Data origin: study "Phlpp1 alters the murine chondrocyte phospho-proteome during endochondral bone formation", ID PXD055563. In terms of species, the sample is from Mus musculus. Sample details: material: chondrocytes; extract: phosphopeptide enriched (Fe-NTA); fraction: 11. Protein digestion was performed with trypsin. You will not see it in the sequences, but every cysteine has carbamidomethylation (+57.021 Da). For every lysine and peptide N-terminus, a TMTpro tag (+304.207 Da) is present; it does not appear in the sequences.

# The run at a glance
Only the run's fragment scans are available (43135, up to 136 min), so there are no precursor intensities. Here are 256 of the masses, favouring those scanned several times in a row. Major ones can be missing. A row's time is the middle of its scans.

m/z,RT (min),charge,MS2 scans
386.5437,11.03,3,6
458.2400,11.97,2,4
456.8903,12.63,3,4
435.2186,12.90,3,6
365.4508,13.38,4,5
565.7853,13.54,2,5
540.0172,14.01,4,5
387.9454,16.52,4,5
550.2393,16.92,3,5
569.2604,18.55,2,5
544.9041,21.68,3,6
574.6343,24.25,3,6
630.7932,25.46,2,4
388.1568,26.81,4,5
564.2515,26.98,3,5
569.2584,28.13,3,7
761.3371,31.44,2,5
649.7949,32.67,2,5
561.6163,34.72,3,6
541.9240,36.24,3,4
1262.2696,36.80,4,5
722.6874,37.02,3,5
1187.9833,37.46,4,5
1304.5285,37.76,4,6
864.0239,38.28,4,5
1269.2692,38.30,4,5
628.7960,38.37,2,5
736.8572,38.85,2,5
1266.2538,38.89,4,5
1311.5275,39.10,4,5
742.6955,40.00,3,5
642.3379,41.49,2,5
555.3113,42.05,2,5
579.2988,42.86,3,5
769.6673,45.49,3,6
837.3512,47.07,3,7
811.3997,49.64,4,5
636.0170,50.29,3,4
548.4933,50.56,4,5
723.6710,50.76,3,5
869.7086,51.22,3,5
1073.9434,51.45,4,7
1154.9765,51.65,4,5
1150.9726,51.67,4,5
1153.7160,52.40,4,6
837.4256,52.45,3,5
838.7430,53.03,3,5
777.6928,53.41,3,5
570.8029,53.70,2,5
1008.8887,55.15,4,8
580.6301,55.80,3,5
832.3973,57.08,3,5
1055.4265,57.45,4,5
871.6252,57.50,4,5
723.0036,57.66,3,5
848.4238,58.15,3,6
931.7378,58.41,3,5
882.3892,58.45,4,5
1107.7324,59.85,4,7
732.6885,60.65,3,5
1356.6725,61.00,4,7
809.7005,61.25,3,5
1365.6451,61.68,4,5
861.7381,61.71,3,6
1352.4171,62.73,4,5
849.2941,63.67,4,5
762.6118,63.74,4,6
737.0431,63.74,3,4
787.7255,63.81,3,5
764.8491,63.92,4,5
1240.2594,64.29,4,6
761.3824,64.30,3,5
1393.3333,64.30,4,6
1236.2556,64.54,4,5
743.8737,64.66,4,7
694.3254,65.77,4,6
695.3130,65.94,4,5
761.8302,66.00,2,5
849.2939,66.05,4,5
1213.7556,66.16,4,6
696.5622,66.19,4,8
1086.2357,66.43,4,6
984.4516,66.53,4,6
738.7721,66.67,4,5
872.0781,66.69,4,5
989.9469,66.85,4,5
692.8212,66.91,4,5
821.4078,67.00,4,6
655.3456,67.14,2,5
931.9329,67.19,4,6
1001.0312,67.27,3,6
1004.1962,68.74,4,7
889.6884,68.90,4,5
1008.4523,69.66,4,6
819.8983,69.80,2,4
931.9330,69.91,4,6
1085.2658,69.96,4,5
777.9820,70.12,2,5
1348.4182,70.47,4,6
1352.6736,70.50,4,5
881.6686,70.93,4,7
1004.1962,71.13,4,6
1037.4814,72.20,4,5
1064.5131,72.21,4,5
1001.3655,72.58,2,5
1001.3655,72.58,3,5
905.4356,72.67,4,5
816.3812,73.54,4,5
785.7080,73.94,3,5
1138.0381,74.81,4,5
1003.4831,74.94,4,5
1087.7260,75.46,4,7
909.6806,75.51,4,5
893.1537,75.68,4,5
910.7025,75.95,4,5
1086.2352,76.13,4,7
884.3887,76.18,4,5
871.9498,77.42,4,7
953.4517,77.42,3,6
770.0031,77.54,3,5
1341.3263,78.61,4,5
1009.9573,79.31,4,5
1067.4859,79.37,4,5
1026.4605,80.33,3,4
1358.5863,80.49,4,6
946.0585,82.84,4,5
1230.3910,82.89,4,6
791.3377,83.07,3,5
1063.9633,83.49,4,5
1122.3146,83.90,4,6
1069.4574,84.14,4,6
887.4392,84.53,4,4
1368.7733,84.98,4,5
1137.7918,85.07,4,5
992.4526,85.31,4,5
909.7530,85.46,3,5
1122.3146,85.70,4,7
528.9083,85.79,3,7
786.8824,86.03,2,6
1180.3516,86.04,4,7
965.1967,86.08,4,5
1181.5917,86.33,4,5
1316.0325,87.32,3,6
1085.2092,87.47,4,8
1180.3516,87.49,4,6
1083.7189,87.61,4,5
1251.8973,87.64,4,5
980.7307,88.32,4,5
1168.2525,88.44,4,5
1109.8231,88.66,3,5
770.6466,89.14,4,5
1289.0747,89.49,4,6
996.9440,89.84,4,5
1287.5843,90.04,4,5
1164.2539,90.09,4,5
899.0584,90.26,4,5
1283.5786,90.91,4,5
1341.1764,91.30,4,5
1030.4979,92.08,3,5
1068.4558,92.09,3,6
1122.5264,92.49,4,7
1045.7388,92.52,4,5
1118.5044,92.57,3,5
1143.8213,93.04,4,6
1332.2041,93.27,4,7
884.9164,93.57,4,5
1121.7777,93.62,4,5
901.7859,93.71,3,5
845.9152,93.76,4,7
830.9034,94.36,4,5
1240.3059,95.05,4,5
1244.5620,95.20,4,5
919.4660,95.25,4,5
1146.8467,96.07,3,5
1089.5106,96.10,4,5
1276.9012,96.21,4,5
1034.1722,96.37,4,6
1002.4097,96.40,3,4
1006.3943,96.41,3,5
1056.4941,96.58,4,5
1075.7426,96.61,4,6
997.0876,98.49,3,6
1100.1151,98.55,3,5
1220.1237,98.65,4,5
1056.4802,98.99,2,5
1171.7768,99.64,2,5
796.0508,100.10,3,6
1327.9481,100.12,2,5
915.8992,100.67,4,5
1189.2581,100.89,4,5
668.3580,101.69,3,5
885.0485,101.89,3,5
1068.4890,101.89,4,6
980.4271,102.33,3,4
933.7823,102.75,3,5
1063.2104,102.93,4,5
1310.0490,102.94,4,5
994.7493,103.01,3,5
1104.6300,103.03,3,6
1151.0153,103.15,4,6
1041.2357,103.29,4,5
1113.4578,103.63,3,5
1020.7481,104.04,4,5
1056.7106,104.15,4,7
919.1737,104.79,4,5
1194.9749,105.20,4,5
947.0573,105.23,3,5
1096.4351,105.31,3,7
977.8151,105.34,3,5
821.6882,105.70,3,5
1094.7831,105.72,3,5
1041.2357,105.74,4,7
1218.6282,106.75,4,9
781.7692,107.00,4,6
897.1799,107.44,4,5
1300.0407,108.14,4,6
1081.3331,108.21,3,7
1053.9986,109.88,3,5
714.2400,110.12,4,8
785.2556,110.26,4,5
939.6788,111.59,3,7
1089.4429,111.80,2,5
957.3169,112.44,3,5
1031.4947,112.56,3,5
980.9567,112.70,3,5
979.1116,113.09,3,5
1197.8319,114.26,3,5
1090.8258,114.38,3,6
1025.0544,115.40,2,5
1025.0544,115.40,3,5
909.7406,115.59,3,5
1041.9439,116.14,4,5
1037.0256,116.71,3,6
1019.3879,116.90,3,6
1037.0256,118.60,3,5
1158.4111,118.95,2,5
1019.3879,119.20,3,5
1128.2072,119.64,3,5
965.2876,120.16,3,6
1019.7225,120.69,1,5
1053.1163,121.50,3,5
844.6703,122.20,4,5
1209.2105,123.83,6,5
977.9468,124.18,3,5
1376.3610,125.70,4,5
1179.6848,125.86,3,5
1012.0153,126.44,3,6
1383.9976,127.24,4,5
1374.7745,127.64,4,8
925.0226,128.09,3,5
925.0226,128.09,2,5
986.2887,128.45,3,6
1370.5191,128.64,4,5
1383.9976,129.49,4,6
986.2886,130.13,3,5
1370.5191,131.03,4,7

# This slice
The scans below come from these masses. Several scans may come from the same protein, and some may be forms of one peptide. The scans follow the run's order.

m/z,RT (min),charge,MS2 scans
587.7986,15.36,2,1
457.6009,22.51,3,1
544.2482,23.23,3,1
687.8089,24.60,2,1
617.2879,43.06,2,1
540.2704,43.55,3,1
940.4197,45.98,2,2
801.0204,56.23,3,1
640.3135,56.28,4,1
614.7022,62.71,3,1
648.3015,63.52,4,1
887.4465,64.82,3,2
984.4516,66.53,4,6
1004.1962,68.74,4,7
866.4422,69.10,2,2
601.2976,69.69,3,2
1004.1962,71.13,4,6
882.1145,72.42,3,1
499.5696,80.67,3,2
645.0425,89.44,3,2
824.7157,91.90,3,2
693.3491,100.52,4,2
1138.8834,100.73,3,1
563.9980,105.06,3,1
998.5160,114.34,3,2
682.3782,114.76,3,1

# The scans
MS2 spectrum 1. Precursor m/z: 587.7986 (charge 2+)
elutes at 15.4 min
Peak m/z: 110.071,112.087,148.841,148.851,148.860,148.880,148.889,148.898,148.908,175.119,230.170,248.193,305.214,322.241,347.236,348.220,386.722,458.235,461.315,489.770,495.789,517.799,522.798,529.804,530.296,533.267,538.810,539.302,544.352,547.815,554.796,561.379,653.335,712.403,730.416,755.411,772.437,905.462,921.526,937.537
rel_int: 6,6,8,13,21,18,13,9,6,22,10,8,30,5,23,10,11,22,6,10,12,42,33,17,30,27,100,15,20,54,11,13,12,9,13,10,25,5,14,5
Ion assignments:
mz,ion
538.810,precursor-H3PO4 2+
305.214,whole tag
533.267,y(5)
175.119,y(1)
544.352,b(2)-H3PO4
461.315,b(1)
112.087,immonium R-NH3
Best candidate: RT(+79.97)PSSSR, high
Source protein: Serine and arginine-rich splicing factor 11 (Srsf11, E9Q6E5)

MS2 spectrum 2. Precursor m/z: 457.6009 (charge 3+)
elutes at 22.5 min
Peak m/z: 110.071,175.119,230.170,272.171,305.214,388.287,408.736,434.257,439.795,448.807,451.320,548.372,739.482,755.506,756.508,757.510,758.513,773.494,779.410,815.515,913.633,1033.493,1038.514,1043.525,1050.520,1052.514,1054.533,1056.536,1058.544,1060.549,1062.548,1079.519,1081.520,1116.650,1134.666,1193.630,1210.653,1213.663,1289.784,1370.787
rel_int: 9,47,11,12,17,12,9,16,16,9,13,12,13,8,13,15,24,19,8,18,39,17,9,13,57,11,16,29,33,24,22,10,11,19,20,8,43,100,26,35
Ion assignments:
mz,ion
175.119,y(1)
1370.787,precursor
305.214,whole tag
434.257,b(1)
Best candidate: ESGKADR, moderate or EGTGKDR, very low
More than one peptide fits the precursor and some of the fragments.
Source protein: Cytoplasmic dynein 1 heavy chain 1 (Dync1h1, Q9JHU4), if the peptide is right

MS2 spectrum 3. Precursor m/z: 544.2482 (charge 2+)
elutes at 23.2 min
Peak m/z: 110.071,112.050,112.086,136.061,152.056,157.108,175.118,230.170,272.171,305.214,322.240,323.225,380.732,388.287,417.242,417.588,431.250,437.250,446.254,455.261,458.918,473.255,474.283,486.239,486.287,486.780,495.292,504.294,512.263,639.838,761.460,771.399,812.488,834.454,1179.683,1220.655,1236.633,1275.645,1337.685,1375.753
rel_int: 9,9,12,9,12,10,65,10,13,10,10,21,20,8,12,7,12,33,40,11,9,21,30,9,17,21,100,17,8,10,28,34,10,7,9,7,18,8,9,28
Ion assignments: no assignments
Best candidate: unassigned

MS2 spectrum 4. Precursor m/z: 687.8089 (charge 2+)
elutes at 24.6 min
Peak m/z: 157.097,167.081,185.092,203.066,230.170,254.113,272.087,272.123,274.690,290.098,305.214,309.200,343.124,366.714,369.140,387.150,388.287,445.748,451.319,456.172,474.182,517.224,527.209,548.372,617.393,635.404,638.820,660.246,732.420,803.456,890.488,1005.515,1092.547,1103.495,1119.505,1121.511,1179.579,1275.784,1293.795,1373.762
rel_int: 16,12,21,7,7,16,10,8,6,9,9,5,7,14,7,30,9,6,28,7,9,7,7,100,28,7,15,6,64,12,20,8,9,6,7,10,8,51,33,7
Ion assignments: no assignments
Best candidate: none found

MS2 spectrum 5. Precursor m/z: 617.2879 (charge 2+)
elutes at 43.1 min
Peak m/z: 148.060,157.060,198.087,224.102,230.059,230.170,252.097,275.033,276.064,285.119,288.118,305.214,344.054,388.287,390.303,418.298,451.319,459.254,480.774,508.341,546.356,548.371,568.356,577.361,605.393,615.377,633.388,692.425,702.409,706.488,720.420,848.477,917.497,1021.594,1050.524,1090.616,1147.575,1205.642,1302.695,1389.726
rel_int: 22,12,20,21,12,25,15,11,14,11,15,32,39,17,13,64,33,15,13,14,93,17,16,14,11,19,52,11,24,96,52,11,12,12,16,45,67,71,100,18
Ion assignments:
mz,ion
546.356,b(2)
418.298,b(1)
720.420,b(4)
633.388,b(3)
305.214,whole tag
702.409,b(4)-H2O
148.060,y(1)
615.377,b(3)-H2O
288.118,y(3)-H3PO4
390.303,a(1)
917.497,b(6)-H3PO4
848.477,b(5)
692.425,a(4)
605.393,a(3)
Best candidate: IQSSQS(+79.97)AE, very high
Source protein: Ribosomal RNA processing protein 1 homolog A (Rrp1, P56183)

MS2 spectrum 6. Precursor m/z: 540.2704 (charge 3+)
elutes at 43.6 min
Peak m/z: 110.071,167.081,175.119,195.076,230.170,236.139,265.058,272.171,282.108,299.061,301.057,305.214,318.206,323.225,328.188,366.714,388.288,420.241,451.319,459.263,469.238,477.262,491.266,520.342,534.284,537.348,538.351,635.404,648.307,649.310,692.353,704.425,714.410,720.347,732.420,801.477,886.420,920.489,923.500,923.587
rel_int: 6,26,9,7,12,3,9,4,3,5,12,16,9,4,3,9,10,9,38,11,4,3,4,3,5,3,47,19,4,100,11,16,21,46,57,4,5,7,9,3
Ion assignments:
mz,ion
649.310,b(4)
538.351,y(2)
720.347,b(5)
451.319,y(1)
635.404,y(3)
305.214,whole tag
704.425,y(4)-H3PO4
692.353,a(5)
318.206,y(3) 2+
420.241,b(1)
265.058,internal PS(+79.97)
534.284,b(3)
886.420,b(7)-H3PO4
801.477,y(5)-H3PO4
477.262,b(2)
520.342,y(2)-H2O
Best candidate: DGGDAPS(+79.97)PSK, very high
Source protein: Prolyl hydroxylase EGLN2 (Egln2, Q91YE2)

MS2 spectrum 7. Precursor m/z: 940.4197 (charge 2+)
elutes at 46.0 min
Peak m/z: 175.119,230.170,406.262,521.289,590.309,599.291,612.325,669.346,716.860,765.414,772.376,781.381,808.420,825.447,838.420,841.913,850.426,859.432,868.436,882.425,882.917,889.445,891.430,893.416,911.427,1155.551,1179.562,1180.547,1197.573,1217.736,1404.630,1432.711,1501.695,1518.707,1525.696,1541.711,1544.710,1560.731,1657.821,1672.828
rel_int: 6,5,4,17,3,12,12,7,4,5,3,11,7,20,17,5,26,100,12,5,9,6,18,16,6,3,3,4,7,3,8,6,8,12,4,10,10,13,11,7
Ion assignments:
mz,ion
825.447,y(7)-CH4SO
891.430,precursor-H3PO4 2+
521.289,b(2)
893.416,b(6)-H3PO4
612.325,y(5)-CH4SO
175.119,y(1)
889.445,y(7)
406.262,b(1)
590.309,b(3)-H3PO4
Best candidate: TDS(+79.97)TSDGRPAWM(+15.99)R, low or TDSTS(+79.97)DGRPAWM(+15.99)R, very low or TDST(+79.97)SDGRPAWM(+15.99)R, very low
The site of the modification is ambiguous.
Source protein: Cytoplasmic dynein 1 heavy chain 1 (Dync1h1, Q9JHU4)

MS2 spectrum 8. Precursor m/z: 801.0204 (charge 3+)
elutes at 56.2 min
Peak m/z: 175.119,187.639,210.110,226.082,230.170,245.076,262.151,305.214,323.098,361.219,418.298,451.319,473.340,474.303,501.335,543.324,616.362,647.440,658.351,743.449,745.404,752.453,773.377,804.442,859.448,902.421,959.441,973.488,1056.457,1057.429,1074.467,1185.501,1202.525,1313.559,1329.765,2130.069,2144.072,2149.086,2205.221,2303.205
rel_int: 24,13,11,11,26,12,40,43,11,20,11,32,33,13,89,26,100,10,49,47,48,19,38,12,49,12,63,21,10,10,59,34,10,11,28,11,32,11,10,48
Ion assignments:
mz,ion
616.362,b(3)
501.335,b(2)
959.441,y(9)-H3PO4
1074.467,y(10)-H3PO4
658.351,y(6)-H3PO4
859.448,b(5)
745.404,b(4)
305.214,whole tag
262.151,y(2)
773.377,y(7)-H3PO4
473.340,a(2)
543.324,y(5)-H3PO4
175.119,y(1)
973.488,b(6)
361.219,y(3)
474.303,y(4)
245.076,internal DE
902.421,y(8)-H3PO4
1202.525,y(11)-H3PO4
Best candidate: PVDENNQQDGEDDS(+79.97)LVSR, very high
Source protein: Nuclear pore complex protein Nup98-Nup96 (Nup98, Q6PFD9)

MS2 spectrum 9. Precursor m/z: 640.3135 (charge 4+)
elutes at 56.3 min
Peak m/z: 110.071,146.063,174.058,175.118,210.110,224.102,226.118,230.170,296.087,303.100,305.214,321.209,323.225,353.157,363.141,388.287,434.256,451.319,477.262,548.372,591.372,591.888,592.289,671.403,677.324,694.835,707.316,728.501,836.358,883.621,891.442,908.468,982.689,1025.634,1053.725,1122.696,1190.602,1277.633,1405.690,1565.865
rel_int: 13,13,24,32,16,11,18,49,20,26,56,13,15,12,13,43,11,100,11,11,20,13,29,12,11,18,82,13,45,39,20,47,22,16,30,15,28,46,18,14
Ion assignments:
mz,ion
451.319,y(1)
707.316,b(4)
305.214,whole tag
836.358,b(5)
883.621,y(2)
1053.725,y(4)
592.289,b(3)
982.689,y(3)
591.888,y(5) 2+
477.262,b(2)
Best candidate: GDDDEES(+79.97)DEEAVKK, very high
Source protein: U4/U6 small nuclear ribonucleoprotein Prp3 (Prpf3, Q922U1)

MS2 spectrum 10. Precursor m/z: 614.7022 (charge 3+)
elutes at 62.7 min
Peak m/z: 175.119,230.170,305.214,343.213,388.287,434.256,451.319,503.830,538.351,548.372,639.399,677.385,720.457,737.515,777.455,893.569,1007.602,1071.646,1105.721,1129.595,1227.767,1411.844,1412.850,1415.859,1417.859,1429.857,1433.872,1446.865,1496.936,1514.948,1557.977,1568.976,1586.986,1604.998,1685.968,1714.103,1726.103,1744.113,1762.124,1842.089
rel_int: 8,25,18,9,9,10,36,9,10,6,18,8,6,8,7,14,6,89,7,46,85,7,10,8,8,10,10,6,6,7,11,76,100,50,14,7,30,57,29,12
Ion assignments:
mz,ion
451.319,y(1)
305.214,whole tag
639.399,y(3)
893.569,b(3)-H3PO4
1842.089,precursor
538.351,y(2)
503.830,b(4)-H3PO4 2+
737.515,b(1)
1105.721,b(5)-H3PO4
720.457,y(4)-H2O
1007.602,y(7)-H3PO4
Best candidate: KSS(+79.97)LVTSK, moderate or KS(+79.97)SLVTSK, very low
The site of the modification is ambiguous.
Source protein: Alpha-endosulfine (Ensa, P60840)

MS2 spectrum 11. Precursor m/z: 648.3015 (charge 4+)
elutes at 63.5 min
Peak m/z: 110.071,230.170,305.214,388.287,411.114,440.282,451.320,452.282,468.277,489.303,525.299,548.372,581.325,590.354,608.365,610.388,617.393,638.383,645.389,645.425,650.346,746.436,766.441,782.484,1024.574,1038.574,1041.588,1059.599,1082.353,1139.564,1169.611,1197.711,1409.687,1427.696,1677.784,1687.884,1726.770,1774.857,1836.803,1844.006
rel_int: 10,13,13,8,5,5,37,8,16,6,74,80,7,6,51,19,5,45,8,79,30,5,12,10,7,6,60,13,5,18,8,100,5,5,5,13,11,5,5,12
Ion assignments:
mz,ion
548.372,y(2)
645.425,y(3)
525.299,b(2)
638.383,b(3)
451.320,y(1)
610.388,a(3)
468.277,b(1)
305.214,whole tag
766.441,b(4)
1726.770,y(12)-H3PO4
782.484,y(4)
110.071,immonium H
1169.611,y(7)
1427.696,y(9)
1409.687,y(9)-H2O
440.282,a(1)
Best candidate: YGLQDS(+79.97)DEEEEEHPPK, very high
Source protein: Nuclear pore complex protein Nup98-Nup96 (Nup98, Q6PFD9)

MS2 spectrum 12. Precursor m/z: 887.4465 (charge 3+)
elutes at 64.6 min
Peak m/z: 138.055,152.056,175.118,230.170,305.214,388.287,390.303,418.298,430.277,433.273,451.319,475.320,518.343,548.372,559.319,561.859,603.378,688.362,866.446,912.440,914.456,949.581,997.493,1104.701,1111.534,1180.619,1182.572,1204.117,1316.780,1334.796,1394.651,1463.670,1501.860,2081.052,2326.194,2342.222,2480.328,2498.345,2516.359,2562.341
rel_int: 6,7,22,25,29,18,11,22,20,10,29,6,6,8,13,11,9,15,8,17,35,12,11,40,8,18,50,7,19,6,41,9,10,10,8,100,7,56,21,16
Ion assignments:
mz,ion
1182.572,y(11)-CH4SO
1394.651,y(13)-CH4SO
1104.701,b(5)-H3PO4
914.456,y(8)
305.214,whole tag
175.118,y(1)
418.298,b(1)
430.277,y(4)
1316.780,b(7)-H3PO4
688.362,y(6)
559.319,y(5)
390.303,a(1)
997.493,y(9)-CH4SO
1501.860,b(9)-H3PO4
603.378,b(3)
1111.534,y(10)-CH4SO
518.343,b(4) 2+
475.320,b(2)
Best candidate: LGQKS(+79.97)PDANM(+15.99)PEEEGVVR, very high
Source protein: CapZ-interacting protein (Rcsd1, Q3UZA1)

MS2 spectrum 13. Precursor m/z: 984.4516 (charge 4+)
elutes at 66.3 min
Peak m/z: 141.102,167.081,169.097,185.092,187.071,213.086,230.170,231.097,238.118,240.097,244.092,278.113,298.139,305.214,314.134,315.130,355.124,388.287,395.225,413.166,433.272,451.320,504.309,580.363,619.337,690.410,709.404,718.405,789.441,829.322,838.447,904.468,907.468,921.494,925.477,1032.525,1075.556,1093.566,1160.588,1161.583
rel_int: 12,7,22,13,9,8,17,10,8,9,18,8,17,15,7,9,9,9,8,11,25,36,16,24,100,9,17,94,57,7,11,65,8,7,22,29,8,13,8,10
Ion assignments:
mz,ion
619.337,b(3)
718.405,b(4)
904.468,b(6)
789.441,b(5)
451.320,y(1)
1032.525,b(7)
433.272,b(1)
580.363,y(2)
925.477,y(5)
169.097,internal PA
244.092,internal DQ
709.404,y(3)
298.139,internal PAE
504.309,b(2)
305.214,whole tag
1093.566,y(7)
185.092,internal SP
141.102,internal PA-CO
838.447,y(4)
413.166,internal PAEN(+0.98)
1161.583,b(8) isotope
231.097,internal TE
315.130,internal ADQ
187.071,internal AD
690.410,a(4)
213.086,internal TE-H2O
1075.556,y(7)-H2O
1160.588,b(8)
907.468,y(5)-H2O
167.081,internal SP-H2O
Best candidate: QADVADQQT(+79.97)TELPAEN(+0.98)GETENQSPASEEEK, moderate or QADVADQQT(+79.97)TELPAENGETEN(+0.98)QSPASEEEK, very low
Source protein: Non-histone chromosomal protein HMG-14 (Hmgn1, P18608), if the peptide is right

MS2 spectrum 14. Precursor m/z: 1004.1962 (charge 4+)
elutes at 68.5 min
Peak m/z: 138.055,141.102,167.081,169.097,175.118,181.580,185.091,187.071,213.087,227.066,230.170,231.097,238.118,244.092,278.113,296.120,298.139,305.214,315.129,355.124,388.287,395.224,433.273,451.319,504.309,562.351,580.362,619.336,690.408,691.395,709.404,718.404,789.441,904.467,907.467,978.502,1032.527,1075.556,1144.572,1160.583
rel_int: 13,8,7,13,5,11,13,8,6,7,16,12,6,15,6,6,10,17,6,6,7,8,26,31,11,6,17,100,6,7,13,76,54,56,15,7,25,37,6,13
Ion assignments:
mz,ion
619.336,b(3)
718.404,b(4)
904.467,b(6)
789.441,b(5)
1075.556,y(7)-H3PO4
451.319,y(1)
433.273,b(1)
1032.527,b(7)
580.362,y(2)
305.214,whole tag
907.467,y(5)-H3PO4
244.092,internal DQ
709.404,y(3)
169.097,internal PA
1160.583,b(8)
231.097,internal TE
504.309,b(2)
298.139,internal PAE
141.102,internal PA-CO
187.071,internal AD
978.502,y(6)-H3PO4
691.395,y(3)-H2O
690.408,a(4)
213.087,internal TE-H2O
562.351,y(2)-H2O
315.129,internal ADQ
Best candidate: QADVADQQTTELPAENGETENQS(+79.97)PAS(+79.97)EEEK, low or QADVADQQTT(+79.97)ELPAENGETENQSPAS(+79.97)EEEK, very low or QADVADQQT(+79.97)TELPAENGETENQSPAS(+79.97)EEEK, very low or QADVADQQTTELPAENGET(+79.97)ENQSPAS(+79.97)EEEK, very low
The site of the modification is ambiguous.
Source protein: Non-histone chromosomal protein HMG-14 (Hmgn1, P18608)

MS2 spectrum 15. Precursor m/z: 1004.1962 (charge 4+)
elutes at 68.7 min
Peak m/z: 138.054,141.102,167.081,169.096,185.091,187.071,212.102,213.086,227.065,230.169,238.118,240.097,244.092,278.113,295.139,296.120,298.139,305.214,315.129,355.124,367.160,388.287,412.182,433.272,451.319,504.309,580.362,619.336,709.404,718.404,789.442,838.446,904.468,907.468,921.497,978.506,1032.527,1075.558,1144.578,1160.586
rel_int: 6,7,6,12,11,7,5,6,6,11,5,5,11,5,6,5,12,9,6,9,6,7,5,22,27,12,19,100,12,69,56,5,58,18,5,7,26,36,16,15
Ion assignments:
mz,ion
619.336,b(3)
718.404,b(4)
904.468,b(6)
789.442,b(5)
1075.558,y(7)-H3PO4
451.319,y(1)
1032.527,b(7)
433.272,b(1)
580.362,y(2)
907.468,y(5)-H3PO4
1160.586,b(8)
169.096,internal PA
504.309,b(2)
709.404,y(3)
298.139,internal PAE
244.092,internal DQ
305.214,whole tag
141.102,internal PA-CO
978.506,y(6)-H3PO4
187.071,internal AD
315.129,internal ADQ
412.182,internal PAEN
838.446,y(4)
Best candidate: QADVADQQTTELPAENGETENQS(+79.97)PAS(+79.97)EEEK, low or QADVADQQTT(+79.97)ELPAENGETENQSPAS(+79.97)EEEK, very low or QADVADQQT(+79.97)TELPAENGETENQSPAS(+79.97)EEEK, very low or QADVADQQTTELPAENGET(+79.97)ENQSPAS(+79.97)EEEK, very low
The site of the modification is ambiguous.
Source protein: Non-histone chromosomal protein HMG-14 (Hmgn1, P18608)

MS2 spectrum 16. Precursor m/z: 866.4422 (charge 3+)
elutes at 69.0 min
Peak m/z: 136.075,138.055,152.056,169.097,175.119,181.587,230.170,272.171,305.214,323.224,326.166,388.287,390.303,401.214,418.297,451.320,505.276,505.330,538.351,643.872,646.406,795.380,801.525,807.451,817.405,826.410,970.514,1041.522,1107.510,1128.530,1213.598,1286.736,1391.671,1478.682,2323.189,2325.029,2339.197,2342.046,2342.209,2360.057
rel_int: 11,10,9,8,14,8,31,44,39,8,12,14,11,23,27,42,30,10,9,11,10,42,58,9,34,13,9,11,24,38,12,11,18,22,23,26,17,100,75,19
Ion assignments:
mz,ion
801.525,y(4)
451.320,y(1)
305.214,whole tag
418.297,b(1)
1213.598,b(8)
1041.522,y(16)-H3PO4 2+
136.075,immonium Y
643.872,y(9)-H3PO4 2+
1286.736,y(9)-H3PO4
390.303,a(1)
505.330,b(2)
807.451,b(5)
970.514,b(6)
Best candidate: LSQSSYQDSESLS(+79.97)PPRK, moderate or LSQSSYQDSES(+79.97)LSPPRK, very low
The site of the modification is ambiguous.
Source protein: Lamina-associated polypeptide 2, isoforms alpha/zeta (Tmpo, Q61033)

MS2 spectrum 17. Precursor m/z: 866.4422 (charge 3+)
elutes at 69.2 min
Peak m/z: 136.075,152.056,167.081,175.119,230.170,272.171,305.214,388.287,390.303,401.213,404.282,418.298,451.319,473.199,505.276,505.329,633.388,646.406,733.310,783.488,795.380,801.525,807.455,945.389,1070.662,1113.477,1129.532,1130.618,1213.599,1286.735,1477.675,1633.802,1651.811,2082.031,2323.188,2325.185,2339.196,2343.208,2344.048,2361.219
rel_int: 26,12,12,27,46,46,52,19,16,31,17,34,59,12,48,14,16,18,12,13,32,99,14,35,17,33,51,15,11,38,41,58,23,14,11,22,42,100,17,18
Ion assignments:
mz,ion
801.525,y(4)
451.319,y(1)
305.214,whole tag
1286.735,y(9)-H3PO4
418.298,b(1)
136.075,immonium Y
1070.662,y(7)-H3PO4
390.303,a(1)
633.388,b(3)
807.455,b(5)
505.329,b(2)
2082.031,y(16)-H3PO4
1213.599,b(8)
Best candidate: LSQSSYQDSESLS(+79.97)PPRK, high or LSQSSYQDSES(+79.97)LSPPRK, very low
The site of the modification is ambiguous.
Source protein: Lamina-associated polypeptide 2, isoforms alpha/zeta (Tmpo, Q61033)

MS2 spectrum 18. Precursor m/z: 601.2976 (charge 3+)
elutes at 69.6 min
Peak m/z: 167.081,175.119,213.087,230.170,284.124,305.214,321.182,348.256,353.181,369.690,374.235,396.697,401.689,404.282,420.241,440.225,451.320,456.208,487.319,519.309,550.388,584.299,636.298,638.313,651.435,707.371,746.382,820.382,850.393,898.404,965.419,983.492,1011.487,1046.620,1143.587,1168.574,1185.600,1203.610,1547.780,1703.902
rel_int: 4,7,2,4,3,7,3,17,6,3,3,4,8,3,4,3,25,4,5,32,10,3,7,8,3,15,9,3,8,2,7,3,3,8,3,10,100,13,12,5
Ion assignments:
mz,ion
1185.600,y(10)-H3PO4
519.309,b(2)
746.382,y(6)-H3PO4
175.119,y(1)
305.214,whole tag
584.299,b(8)-NH3 2+
404.282,b(1)
440.225,internal PGER
284.124,internal PGE
213.087,internal DP
Best candidate: VDPGERPES(+79.97)YLR, high
Source protein: Zinc transporter ZIP6 (Slc39a6, Q8C145)

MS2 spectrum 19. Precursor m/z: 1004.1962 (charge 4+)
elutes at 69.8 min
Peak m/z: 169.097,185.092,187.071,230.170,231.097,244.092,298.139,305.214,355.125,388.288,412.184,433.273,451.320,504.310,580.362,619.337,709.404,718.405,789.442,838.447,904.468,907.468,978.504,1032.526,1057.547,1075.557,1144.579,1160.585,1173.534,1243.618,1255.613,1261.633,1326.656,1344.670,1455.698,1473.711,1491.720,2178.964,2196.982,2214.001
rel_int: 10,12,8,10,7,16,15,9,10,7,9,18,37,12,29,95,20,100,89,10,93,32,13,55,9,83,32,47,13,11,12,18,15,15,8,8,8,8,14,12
Ion assignments:
mz,ion
718.405,b(4)
619.337,b(3)
904.468,b(6)
789.442,b(5)
1075.557,y(7)-H3PO4
1032.526,b(7)
1160.585,b(8)
451.320,y(1)
907.468,y(5)-H3PO4
580.362,y(2)
709.404,y(3)
433.273,b(1)
1261.633,b(9)
244.092,internal DQ
1344.670,b(10)-H2O
298.139,internal PAE
978.504,y(6)-H3PO4
1173.534,y(7)
504.310,b(2)
1243.618,b(9)-H2O
838.447,y(4)
169.097,internal PA
412.184,internal PAEN
305.214,whole tag
1491.720,b(11)
1473.711,b(11)-H2O
187.071,internal AD
231.097,internal TE
Best candidate: QADVADQQTTELPAENGETENQS(+79.97)PAS(+79.97)EEEK, high or QADVADQQTTELPAENGET(+79.97)ENQSPAS(+79.97)EEEK, very low
The site of the modification is ambiguous.
Source protein: Non-histone chromosomal protein HMG-14 (Hmgn1, P18608)

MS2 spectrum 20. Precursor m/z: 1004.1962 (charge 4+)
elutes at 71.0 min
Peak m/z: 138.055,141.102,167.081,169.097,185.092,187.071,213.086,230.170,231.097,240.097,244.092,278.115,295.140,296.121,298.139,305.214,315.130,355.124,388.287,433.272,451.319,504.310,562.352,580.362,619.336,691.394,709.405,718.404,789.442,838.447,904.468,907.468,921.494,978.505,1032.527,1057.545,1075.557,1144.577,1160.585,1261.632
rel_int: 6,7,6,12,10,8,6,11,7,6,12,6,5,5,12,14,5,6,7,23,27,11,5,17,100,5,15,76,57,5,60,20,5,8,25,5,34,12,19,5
Same precursor as scan 19. The peaks in common include scan 19's b(6), b(7), b(8), b(9), y(1), y(2), y(3) and y(4).
Ion assignments:
mz,ion
619.336,b(3)
718.404,b(4)
904.468,b(6)
789.442,b(5)
1075.557,y(7)-H3PO4
451.319,y(1)
1032.527,b(7)
433.272,b(1)
907.468,y(5)-H3PO4
1160.585,b(8)
580.362,y(2)
709.405,y(3)
305.214,whole tag
244.092,internal DQ
298.139,internal PAE
169.097,internal PA
504.310,b(2)
978.505,y(6)-H3PO4
187.071,internal AD
231.097,internal TE
141.102,internal PA-CO
213.086,internal TE-H2O
315.130,internal ADQ
562.352,y(2)-H2O
838.447,y(4)
1261.632,b(9)
691.394,y(3)-H2O
Best candidate: QADVADQQTTELPAENGETENQS(+79.97)PAS(+79.97)EEEK, moderate or QADVADQQTT(+79.97)ELPAENGETENQSPAS(+79.97)EEEK, very low or QADVADQQTTELPAENGET(+79.97)ENQSPAS(+79.97)EEEK, very low
The site of the modification is ambiguous.
Source protein: Non-histone chromosomal protein HMG-14 (Hmgn1, P18608)

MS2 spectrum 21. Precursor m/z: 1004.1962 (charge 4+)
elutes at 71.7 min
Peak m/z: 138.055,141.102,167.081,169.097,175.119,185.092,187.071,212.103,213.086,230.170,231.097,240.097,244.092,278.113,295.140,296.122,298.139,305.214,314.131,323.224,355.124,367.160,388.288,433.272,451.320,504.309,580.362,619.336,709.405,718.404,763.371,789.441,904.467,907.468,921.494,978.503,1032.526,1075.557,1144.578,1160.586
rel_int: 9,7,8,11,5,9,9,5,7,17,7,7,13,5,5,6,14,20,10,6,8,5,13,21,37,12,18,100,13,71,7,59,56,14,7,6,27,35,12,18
The same precursor as scan 19, but 2 min later. Recurring here: that scan's b(4), b(5), b(6), b(7), b(8), y(1), y(2) and y(3).
Ion assignments:
mz,ion
619.336,b(3)
718.404,b(4)
789.441,b(5)
904.467,b(6)
451.320,y(1)
1075.557,y(7)-H3PO4
1032.526,b(7)
433.272,b(1)
305.214,whole tag
1160.586,b(8)
580.362,y(2)
907.468,y(5)-H3PO4
298.139,internal PAE
244.092,internal DQ
709.405,y(3)
504.309,b(2)
169.097,internal PA
187.071,internal AD
141.102,internal PA-CO
213.086,internal TE-H2O
231.097,internal TE
978.503,y(6)-H3PO4
Best candidate: QADVADQQTTELPAENGETENQS(+79.97)PAS(+79.97)EEEK, low or QADVADQQTT(+79.97)ELPAENGETENQSPAS(+79.97)EEEK, very low or QADVADQQT(+79.97)TELPAENGETENQSPAS(+79.97)EEEK, very low or QADVADQQTTELPAENGET(+79.97)ENQSPAS(+79.97)EEEK, very low
The site of the modification is ambiguous.
Source protein: Non-histone chromosomal protein HMG-14 (Hmgn1, P18608)

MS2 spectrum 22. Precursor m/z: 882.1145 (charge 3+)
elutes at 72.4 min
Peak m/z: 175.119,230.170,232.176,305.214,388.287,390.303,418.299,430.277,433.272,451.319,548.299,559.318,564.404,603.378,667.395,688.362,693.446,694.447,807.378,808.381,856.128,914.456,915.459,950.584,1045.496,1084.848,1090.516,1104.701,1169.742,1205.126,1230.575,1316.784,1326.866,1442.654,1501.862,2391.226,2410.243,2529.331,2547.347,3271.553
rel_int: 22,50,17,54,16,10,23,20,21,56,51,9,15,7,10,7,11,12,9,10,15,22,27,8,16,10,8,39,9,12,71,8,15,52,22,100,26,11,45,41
Compared with scan 12, this peptide measures about 16.00 Da lighter. The peaks in common include scan 12's b(1), b(3), y(1), y(4), y(5), y(6) and y(8).
Ion assignments:
mz,ion
1230.575,y(11)
305.214,whole tag
1442.654,y(13)
1104.701,b(5)-H3PO4
418.299,b(1)
175.119,y(1)
914.456,y(8)
1501.862,b(9)-H3PO4
430.277,y(4)
1045.496,y(9)
390.303,a(1)
559.318,y(5)
1316.784,b(7)-H3PO4
603.378,b(3)
688.362,y(6)
Best candidate: LGQKS(+79.97)PDANMPEEEGVVR, very high
Source protein: CapZ-interacting protein (Rcsd1, Q3UZA1)

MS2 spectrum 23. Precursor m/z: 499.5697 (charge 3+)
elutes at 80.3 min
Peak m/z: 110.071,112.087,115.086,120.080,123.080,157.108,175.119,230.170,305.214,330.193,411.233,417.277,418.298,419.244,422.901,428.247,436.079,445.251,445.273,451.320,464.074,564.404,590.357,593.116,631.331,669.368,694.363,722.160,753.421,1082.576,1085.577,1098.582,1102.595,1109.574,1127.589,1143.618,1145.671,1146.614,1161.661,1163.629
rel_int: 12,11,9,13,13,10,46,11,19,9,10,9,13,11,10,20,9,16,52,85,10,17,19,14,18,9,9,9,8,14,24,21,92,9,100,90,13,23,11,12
Ion assignments: no assignments
Best candidate: unknown

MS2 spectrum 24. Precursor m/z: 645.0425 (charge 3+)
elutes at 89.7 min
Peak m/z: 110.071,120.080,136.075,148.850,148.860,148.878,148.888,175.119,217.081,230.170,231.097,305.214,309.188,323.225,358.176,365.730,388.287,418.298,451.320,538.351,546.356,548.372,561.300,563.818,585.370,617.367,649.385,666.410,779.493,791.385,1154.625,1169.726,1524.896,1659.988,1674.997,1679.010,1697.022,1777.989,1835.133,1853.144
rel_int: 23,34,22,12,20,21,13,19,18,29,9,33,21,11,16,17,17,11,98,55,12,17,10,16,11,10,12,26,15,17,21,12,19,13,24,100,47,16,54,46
Ion assignments:
mz,ion
451.320,y(1)
538.351,y(2)
305.214,whole tag
666.410,y(3)
309.188,b(3)-H3PO4 2+
1154.625,b(8)
365.730,b(4)-H3PO4 2+
358.176,b(3) 2+
779.493,y(4)
1169.726,b(9)-H3PO4
649.385,y(3)-NH3
585.370,b(9)-H3PO4 2+
617.367,b(3)-H3PO4
Best candidate: SRS(+79.97)IVGGLLQSK, moderate or S(+79.97)RSIVGGLLQSK, very low
The site of the modification is ambiguous.
Source protein: Nuclear pore complex protein Nup98-Nup96 (Nup98, Q6PFD9)

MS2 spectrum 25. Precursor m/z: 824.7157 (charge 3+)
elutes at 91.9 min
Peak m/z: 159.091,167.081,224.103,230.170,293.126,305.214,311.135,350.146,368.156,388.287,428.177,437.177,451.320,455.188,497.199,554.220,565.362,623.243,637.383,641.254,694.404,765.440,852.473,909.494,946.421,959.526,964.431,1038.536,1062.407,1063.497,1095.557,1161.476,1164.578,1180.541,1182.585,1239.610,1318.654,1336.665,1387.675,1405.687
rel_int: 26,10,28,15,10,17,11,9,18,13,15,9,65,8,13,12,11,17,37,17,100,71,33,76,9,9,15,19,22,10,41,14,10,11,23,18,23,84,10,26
Ion assignments:
mz,ion
451.320,y(1)
159.091,immonium W
1062.407,b(6)
305.214,whole tag
964.431,b(6)-H3PO4
1161.476,b(7)
565.362,y(2)
1063.497,b(7)-H3PO4
Best candidate: SSDS(+79.97)WDVWGSGSASNNK, low or SS(+79.97)DSWDVWGSGSASNNK, very low or S(+79.97)SDSWDVWGSGSASNNK, very low
The site of the modification is ambiguous.
Source protein: ADP-ribosylation factor GTPase-activating protein 1 (Arfgap1, Q9EPJ9)

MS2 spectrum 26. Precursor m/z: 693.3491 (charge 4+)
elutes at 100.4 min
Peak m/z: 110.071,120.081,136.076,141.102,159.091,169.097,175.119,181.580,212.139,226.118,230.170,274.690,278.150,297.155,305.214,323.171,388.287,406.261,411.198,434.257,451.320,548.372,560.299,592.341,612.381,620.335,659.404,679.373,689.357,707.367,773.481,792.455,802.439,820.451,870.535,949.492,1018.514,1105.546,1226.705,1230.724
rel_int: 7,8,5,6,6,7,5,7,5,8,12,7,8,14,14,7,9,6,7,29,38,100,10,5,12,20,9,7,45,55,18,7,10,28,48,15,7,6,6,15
Ion assignments:
mz,ion
548.372,y(2)
707.367,b(3)
870.535,y(5)
689.357,b(3)-H2O
451.320,y(1)
434.257,b(1)
820.451,b(4)
620.335,b(2)
773.481,y(4)
949.492,b(5)
297.155,internal PAQ
305.214,whole tag
802.439,b(4)-H2O
659.404,y(3)-NH3
226.118,internal PQ
274.690,y(2) 2+
792.455,a(4)
411.198,internal PAQN
323.171,internal PPQ
1018.514,b(6)-H2O
169.097,internal PA
679.373,a(3)
1105.546,b(7)-H3PO4
159.091,immonium W
406.261,a(1)
141.102,internal PA-CO
592.341,a(2)
Best candidate: EWSLESS(+79.97)PAQNWTPPQPK, low or EWSLESSPAQNWT(+79.97)PPQPK, very low or EWSLES(+79.97)SPAQNWTPPQPK, very low
The site of the modification is ambiguous.
Source protein: ADP-ribosylation factor GTPase-activating protein 1 (Arfgap1, Q9EPJ9)

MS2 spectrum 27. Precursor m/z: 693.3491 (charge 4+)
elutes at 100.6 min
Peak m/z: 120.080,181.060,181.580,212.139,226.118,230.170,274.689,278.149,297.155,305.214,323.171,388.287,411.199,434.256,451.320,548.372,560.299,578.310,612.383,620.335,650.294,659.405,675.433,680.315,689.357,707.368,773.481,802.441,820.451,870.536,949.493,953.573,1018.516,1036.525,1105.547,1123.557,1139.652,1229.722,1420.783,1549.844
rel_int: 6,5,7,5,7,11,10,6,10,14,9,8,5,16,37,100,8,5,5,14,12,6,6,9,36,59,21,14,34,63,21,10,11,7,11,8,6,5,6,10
Ion assignments:
mz,ion
548.372,y(2)
870.536,y(5)
707.368,b(3)
451.320,y(1)
689.357,b(3)-H2O
820.451,b(4)
773.481,y(4)
949.493,b(5)
434.256,b(1)
802.441,b(4)-H2O
305.214,whole tag
620.335,b(2)
1105.547,b(7)-H2O
1018.516,b(6)-H2O
1549.844,y(11)-H3PO4
274.689,y(2) 2+
297.155,internal PAQ
953.573,y(6)-H3PO4
323.171,internal PPQ
1123.557,b(7)
226.118,internal PQ
1036.525,b(6)
659.405,y(3)-NH3
1139.652,y(7)-H3PO4
411.199,internal PAQN
Best candidate: EWSLESSPAQNWT(+79.97)PPQPK, very high
Source protein: ADP-ribosylation factor GTPase-activating protein 1 (Arfgap1, Q9EPJ9)

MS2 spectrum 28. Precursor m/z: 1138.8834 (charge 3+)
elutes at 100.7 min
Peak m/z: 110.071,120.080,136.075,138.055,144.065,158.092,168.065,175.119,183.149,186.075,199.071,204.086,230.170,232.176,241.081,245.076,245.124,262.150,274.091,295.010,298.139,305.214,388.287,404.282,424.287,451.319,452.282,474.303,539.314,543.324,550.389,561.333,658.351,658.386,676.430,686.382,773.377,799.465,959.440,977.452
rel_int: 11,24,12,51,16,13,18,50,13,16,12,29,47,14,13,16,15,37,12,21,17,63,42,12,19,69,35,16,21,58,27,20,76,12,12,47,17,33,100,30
Against scan 8, this peptide measures about 1013.59 Da heavier. Recurring here: that scan's y(1), y(2) and y(4).
Ion assignments:
mz,ion
959.440,y(9)-H3PO4
658.351,y(6)-H3PO4
305.214,whole tag
543.324,y(5)-H3PO4
175.119,y(1)
686.382,b(3)
262.150,y(2)
452.282,b(1)
799.465,b(4)
120.080,immonium F
539.314,b(2)
424.287,a(1)
773.377,y(7)-H3PO4
245.076,internal DE
474.303,y(4)
245.124,y(2)-NH3
158.092,y(1)-NH3
658.386,a(3)
Best candidate: FSFLSKPVDENNQQDGEDDS(+79.97)LVSR, high
Source protein: Nuclear pore complex protein Nup98-Nup96 (Nup98, Q6PFD9)

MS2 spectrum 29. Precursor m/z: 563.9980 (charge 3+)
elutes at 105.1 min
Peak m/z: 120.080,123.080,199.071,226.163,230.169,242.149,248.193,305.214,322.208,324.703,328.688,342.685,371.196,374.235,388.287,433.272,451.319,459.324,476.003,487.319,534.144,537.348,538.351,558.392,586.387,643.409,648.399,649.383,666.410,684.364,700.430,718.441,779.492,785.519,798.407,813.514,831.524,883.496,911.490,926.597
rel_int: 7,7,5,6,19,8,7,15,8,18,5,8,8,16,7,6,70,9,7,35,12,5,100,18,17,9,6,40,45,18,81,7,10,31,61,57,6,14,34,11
Ion assignments:
mz,ion
538.351,y(2)
700.430,b(5)-H3PO4
451.319,y(1)
798.407,b(5)
813.514,b(6)-H3PO4
666.410,y(3)
649.383,y(3)-NH3
487.319,b(2)-H3PO4
911.490,b(6)
324.703,y(3)-H2O 2+
684.364,b(3)
586.387,b(3)-H3PO4
305.214,whole tag
883.496,a(6)
926.597,b(7)-H3PO4
779.492,y(4)
643.409,b(4)-H3PO4
242.149,internal LQ
226.163,y(1) 2+
648.399,y(3)-H2O
Best candidate: S(+79.97)IVGGLLQSK, very high
Source protein: Nuclear pore complex protein Nup98-Nup96 (Nup98, Q6PFD9)

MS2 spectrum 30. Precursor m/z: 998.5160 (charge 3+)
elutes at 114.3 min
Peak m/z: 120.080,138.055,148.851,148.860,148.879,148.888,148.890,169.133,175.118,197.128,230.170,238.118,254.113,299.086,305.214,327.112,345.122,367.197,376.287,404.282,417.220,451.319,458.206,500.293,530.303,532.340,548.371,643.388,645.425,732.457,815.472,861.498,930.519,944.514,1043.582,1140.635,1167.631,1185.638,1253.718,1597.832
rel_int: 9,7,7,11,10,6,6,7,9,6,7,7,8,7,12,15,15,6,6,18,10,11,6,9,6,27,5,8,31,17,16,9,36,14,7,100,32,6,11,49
Ion assignments:
mz,ion
1140.635,y(10)
1597.832,y(14)
930.519,b(6)-H3PO4
645.425,b(3)
532.340,b(2)
404.282,b(1)
732.457,b(4)
815.472,y(7)
345.122,internal PSC
327.112,internal PSC-H2O
944.514,y(8)
305.214,whole tag
1253.718,y(11)
417.220,y(3)
861.498,b(5)
175.118,y(1)
643.388,y(5)
1043.582,y(9)
169.133,internal PV-CO
197.128,internal PV
530.303,y(4)
376.287,a(1)
458.206,internal LPSC
1185.638,b(9)-H3PO4
Best candidate: VQLSES(+79.97)PASLPSCLPVETALINQR, high
Source protein: Autophagy related 2A (Atg2a, F6V3Y9)

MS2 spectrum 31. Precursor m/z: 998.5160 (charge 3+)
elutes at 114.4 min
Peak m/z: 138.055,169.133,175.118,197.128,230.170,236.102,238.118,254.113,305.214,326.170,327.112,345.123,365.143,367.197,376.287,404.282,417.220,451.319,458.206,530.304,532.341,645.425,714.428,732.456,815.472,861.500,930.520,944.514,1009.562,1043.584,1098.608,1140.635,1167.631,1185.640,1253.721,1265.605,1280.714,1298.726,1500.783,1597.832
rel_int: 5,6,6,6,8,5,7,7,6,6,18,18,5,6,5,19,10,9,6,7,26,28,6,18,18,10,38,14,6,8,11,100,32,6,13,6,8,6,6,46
Same precursor as scan 30 and at about the same time. Shared peaks include that scan's y(3), y(4), y(7), y(8), y(9), y(10), y(11) and y(14).
Ion assignments:
mz,ion
1140.635,y(10)
1597.832,y(14)
930.520,b(6)-H3PO4
645.425,b(3)
532.341,b(2)
404.282,b(1)
815.472,y(7)
732.456,b(4)
327.112,internal PSC-H2O
345.123,internal PSC
944.514,y(8)
1253.721,y(11)
1098.608,b(8)-H3PO4
417.220,y(3)
861.500,b(5)
1043.584,y(9)
530.304,y(4)
305.214,whole tag
1298.726,b(10)-H3PO4
1265.605,b(9)-H2O
458.206,internal LPSC
169.133,internal PV-CO
197.128,internal PV
175.118,y(1)
1185.640,b(9)-H3PO4
714.428,y(6)
326.170,internal PVE
1500.783,y(13)
376.287,a(1)
Best candidate: VQLSES(+79.97)PASLPSCLPVETALINQR, very high
Source protein: Autophagy related 2A (Atg2a, F6V3Y9)

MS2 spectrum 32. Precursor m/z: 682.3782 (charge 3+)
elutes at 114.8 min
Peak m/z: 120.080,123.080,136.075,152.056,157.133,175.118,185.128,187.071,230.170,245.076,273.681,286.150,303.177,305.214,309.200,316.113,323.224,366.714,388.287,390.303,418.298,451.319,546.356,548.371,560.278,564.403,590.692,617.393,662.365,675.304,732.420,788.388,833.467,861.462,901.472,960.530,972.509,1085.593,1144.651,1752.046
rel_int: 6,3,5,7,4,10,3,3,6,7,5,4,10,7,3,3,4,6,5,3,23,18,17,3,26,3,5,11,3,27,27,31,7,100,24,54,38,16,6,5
Ion assignments:
mz,ion
861.462,b(5)
960.530,b(6)
972.509,y(8)
788.388,y(6)
675.304,y(5)
732.420,b(4)
560.278,y(4)
901.472,y(7)
418.298,b(1)
546.356,b(2)
1085.593,y(9)
617.393,b(3)
175.118,y(1)
303.177,y(2)
833.467,a(5)
245.076,internal DE
305.214,whole tag
1144.651,b(8)
157.133,internal IA-CO
286.150,y(2)-NH3
185.128,internal IA
390.303,a(1)
187.071,internal AD
316.113,internal ADE
Best candidate: IQADEVIAILDQEQR, very high
Source protein: Prolyl 3-hydroxylase 2 (P3h2, Q8CG71)

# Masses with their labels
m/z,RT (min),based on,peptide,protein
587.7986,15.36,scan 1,RT(+79.97)PSSSR,Srsf11
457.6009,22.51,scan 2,ESGKADR (uncertain),"Dync1h1, if the peptide is right"
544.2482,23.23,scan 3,not assigned,-
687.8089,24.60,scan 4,not assigned,-
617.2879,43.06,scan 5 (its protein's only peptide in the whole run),IQSSQS(+79.97)AE,Rrp1 (rests on one peptide)
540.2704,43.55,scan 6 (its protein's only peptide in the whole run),DGGDAPS(+79.97)PSK,Egln2 (rests on one peptide)
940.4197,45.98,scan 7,TDS(+79.97)TSDGRPAWM(+15.99)R (site uncertain),Dync1h1
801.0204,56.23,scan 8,PVDENNQQDGEDDS(+79.97)LVSR,Nup98
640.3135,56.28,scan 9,GDDDEES(+79.97)DEEAVKK,Prpf3
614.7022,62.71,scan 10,KSS(+79.97)LVTSK (site uncertain),Ensa
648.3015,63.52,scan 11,YGLQDS(+79.97)DEEEEEHPPK,Nup98
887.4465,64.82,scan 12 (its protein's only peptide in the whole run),LGQKS(+79.97)PDANM(+15.99)PEEEGVVR,Rcsd1 (rests on one peptide)
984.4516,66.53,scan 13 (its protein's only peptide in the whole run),QADVADQQT(+79.97)TELPAEN(+0.98)GETENQSPASEEEK (uncertain),"Hmgn1, if the peptide is right (rests on one peptide)"
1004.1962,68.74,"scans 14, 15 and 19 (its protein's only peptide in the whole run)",QADVADQQTTELPAENGETENQS(+79.97)PAS(+79.97)EEEK (site uncertain),Hmgn1 (rests on one peptide)
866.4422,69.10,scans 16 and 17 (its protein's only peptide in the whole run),LSQSSYQDSESLS(+79.97)PPRK (site uncertain),Tmpo (rests on one peptide)
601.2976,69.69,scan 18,VDPGERPES(+79.97)YLR,Slc39a6
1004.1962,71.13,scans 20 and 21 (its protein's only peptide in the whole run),QADVADQQTTELPAENGETENQS(+79.97)PAS(+79.97)EEEK (site uncertain),Hmgn1 (rests on one peptide)
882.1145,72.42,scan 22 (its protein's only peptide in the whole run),LGQKS(+79.97)PDANMPEEEGVVR,Rcsd1 (rests on one peptide)
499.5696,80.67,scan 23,not assigned,-
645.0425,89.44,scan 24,SRS(+79.97)IVGGLLQSK (site uncertain),Nup98
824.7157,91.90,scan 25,SSDS(+79.97)WDVWGSGSASNNK (site uncertain),Arfgap1
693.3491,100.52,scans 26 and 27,EWSLESSPAQNWT(+79.97)PPQPK,Arfgap1
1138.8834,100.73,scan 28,FSFLSKPVDENNQQDGEDDS(+79.97)LVSR,Nup98
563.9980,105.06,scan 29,S(+79.97)IVGGLLQSK,Nup98
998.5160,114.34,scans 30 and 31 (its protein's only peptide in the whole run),VQLSES(+79.97)PASLPSCLPVETALINQR,Atg2a (rests on one peptide)
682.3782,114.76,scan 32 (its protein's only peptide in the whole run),IQADEVIAILDQEQR,P3h2 (rests on one peptide)

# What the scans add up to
- Scans 8, 11, 24, 28 and 29: 5 peptides of Nuclear pore complex protein Nup98-Nup96 (Nup98, Q6PFD9). These scans cover residues 634-657, 883-898 and 1040-1051 of its 1816 residues.
- Scans 25, 26 and 27: 2 peptides of ADP-ribosylation factor GTPase-activating protein 1 (Arfgap1, Q9EPJ9). These scans cover residues 123-140 and 359-375 of its 414 residues.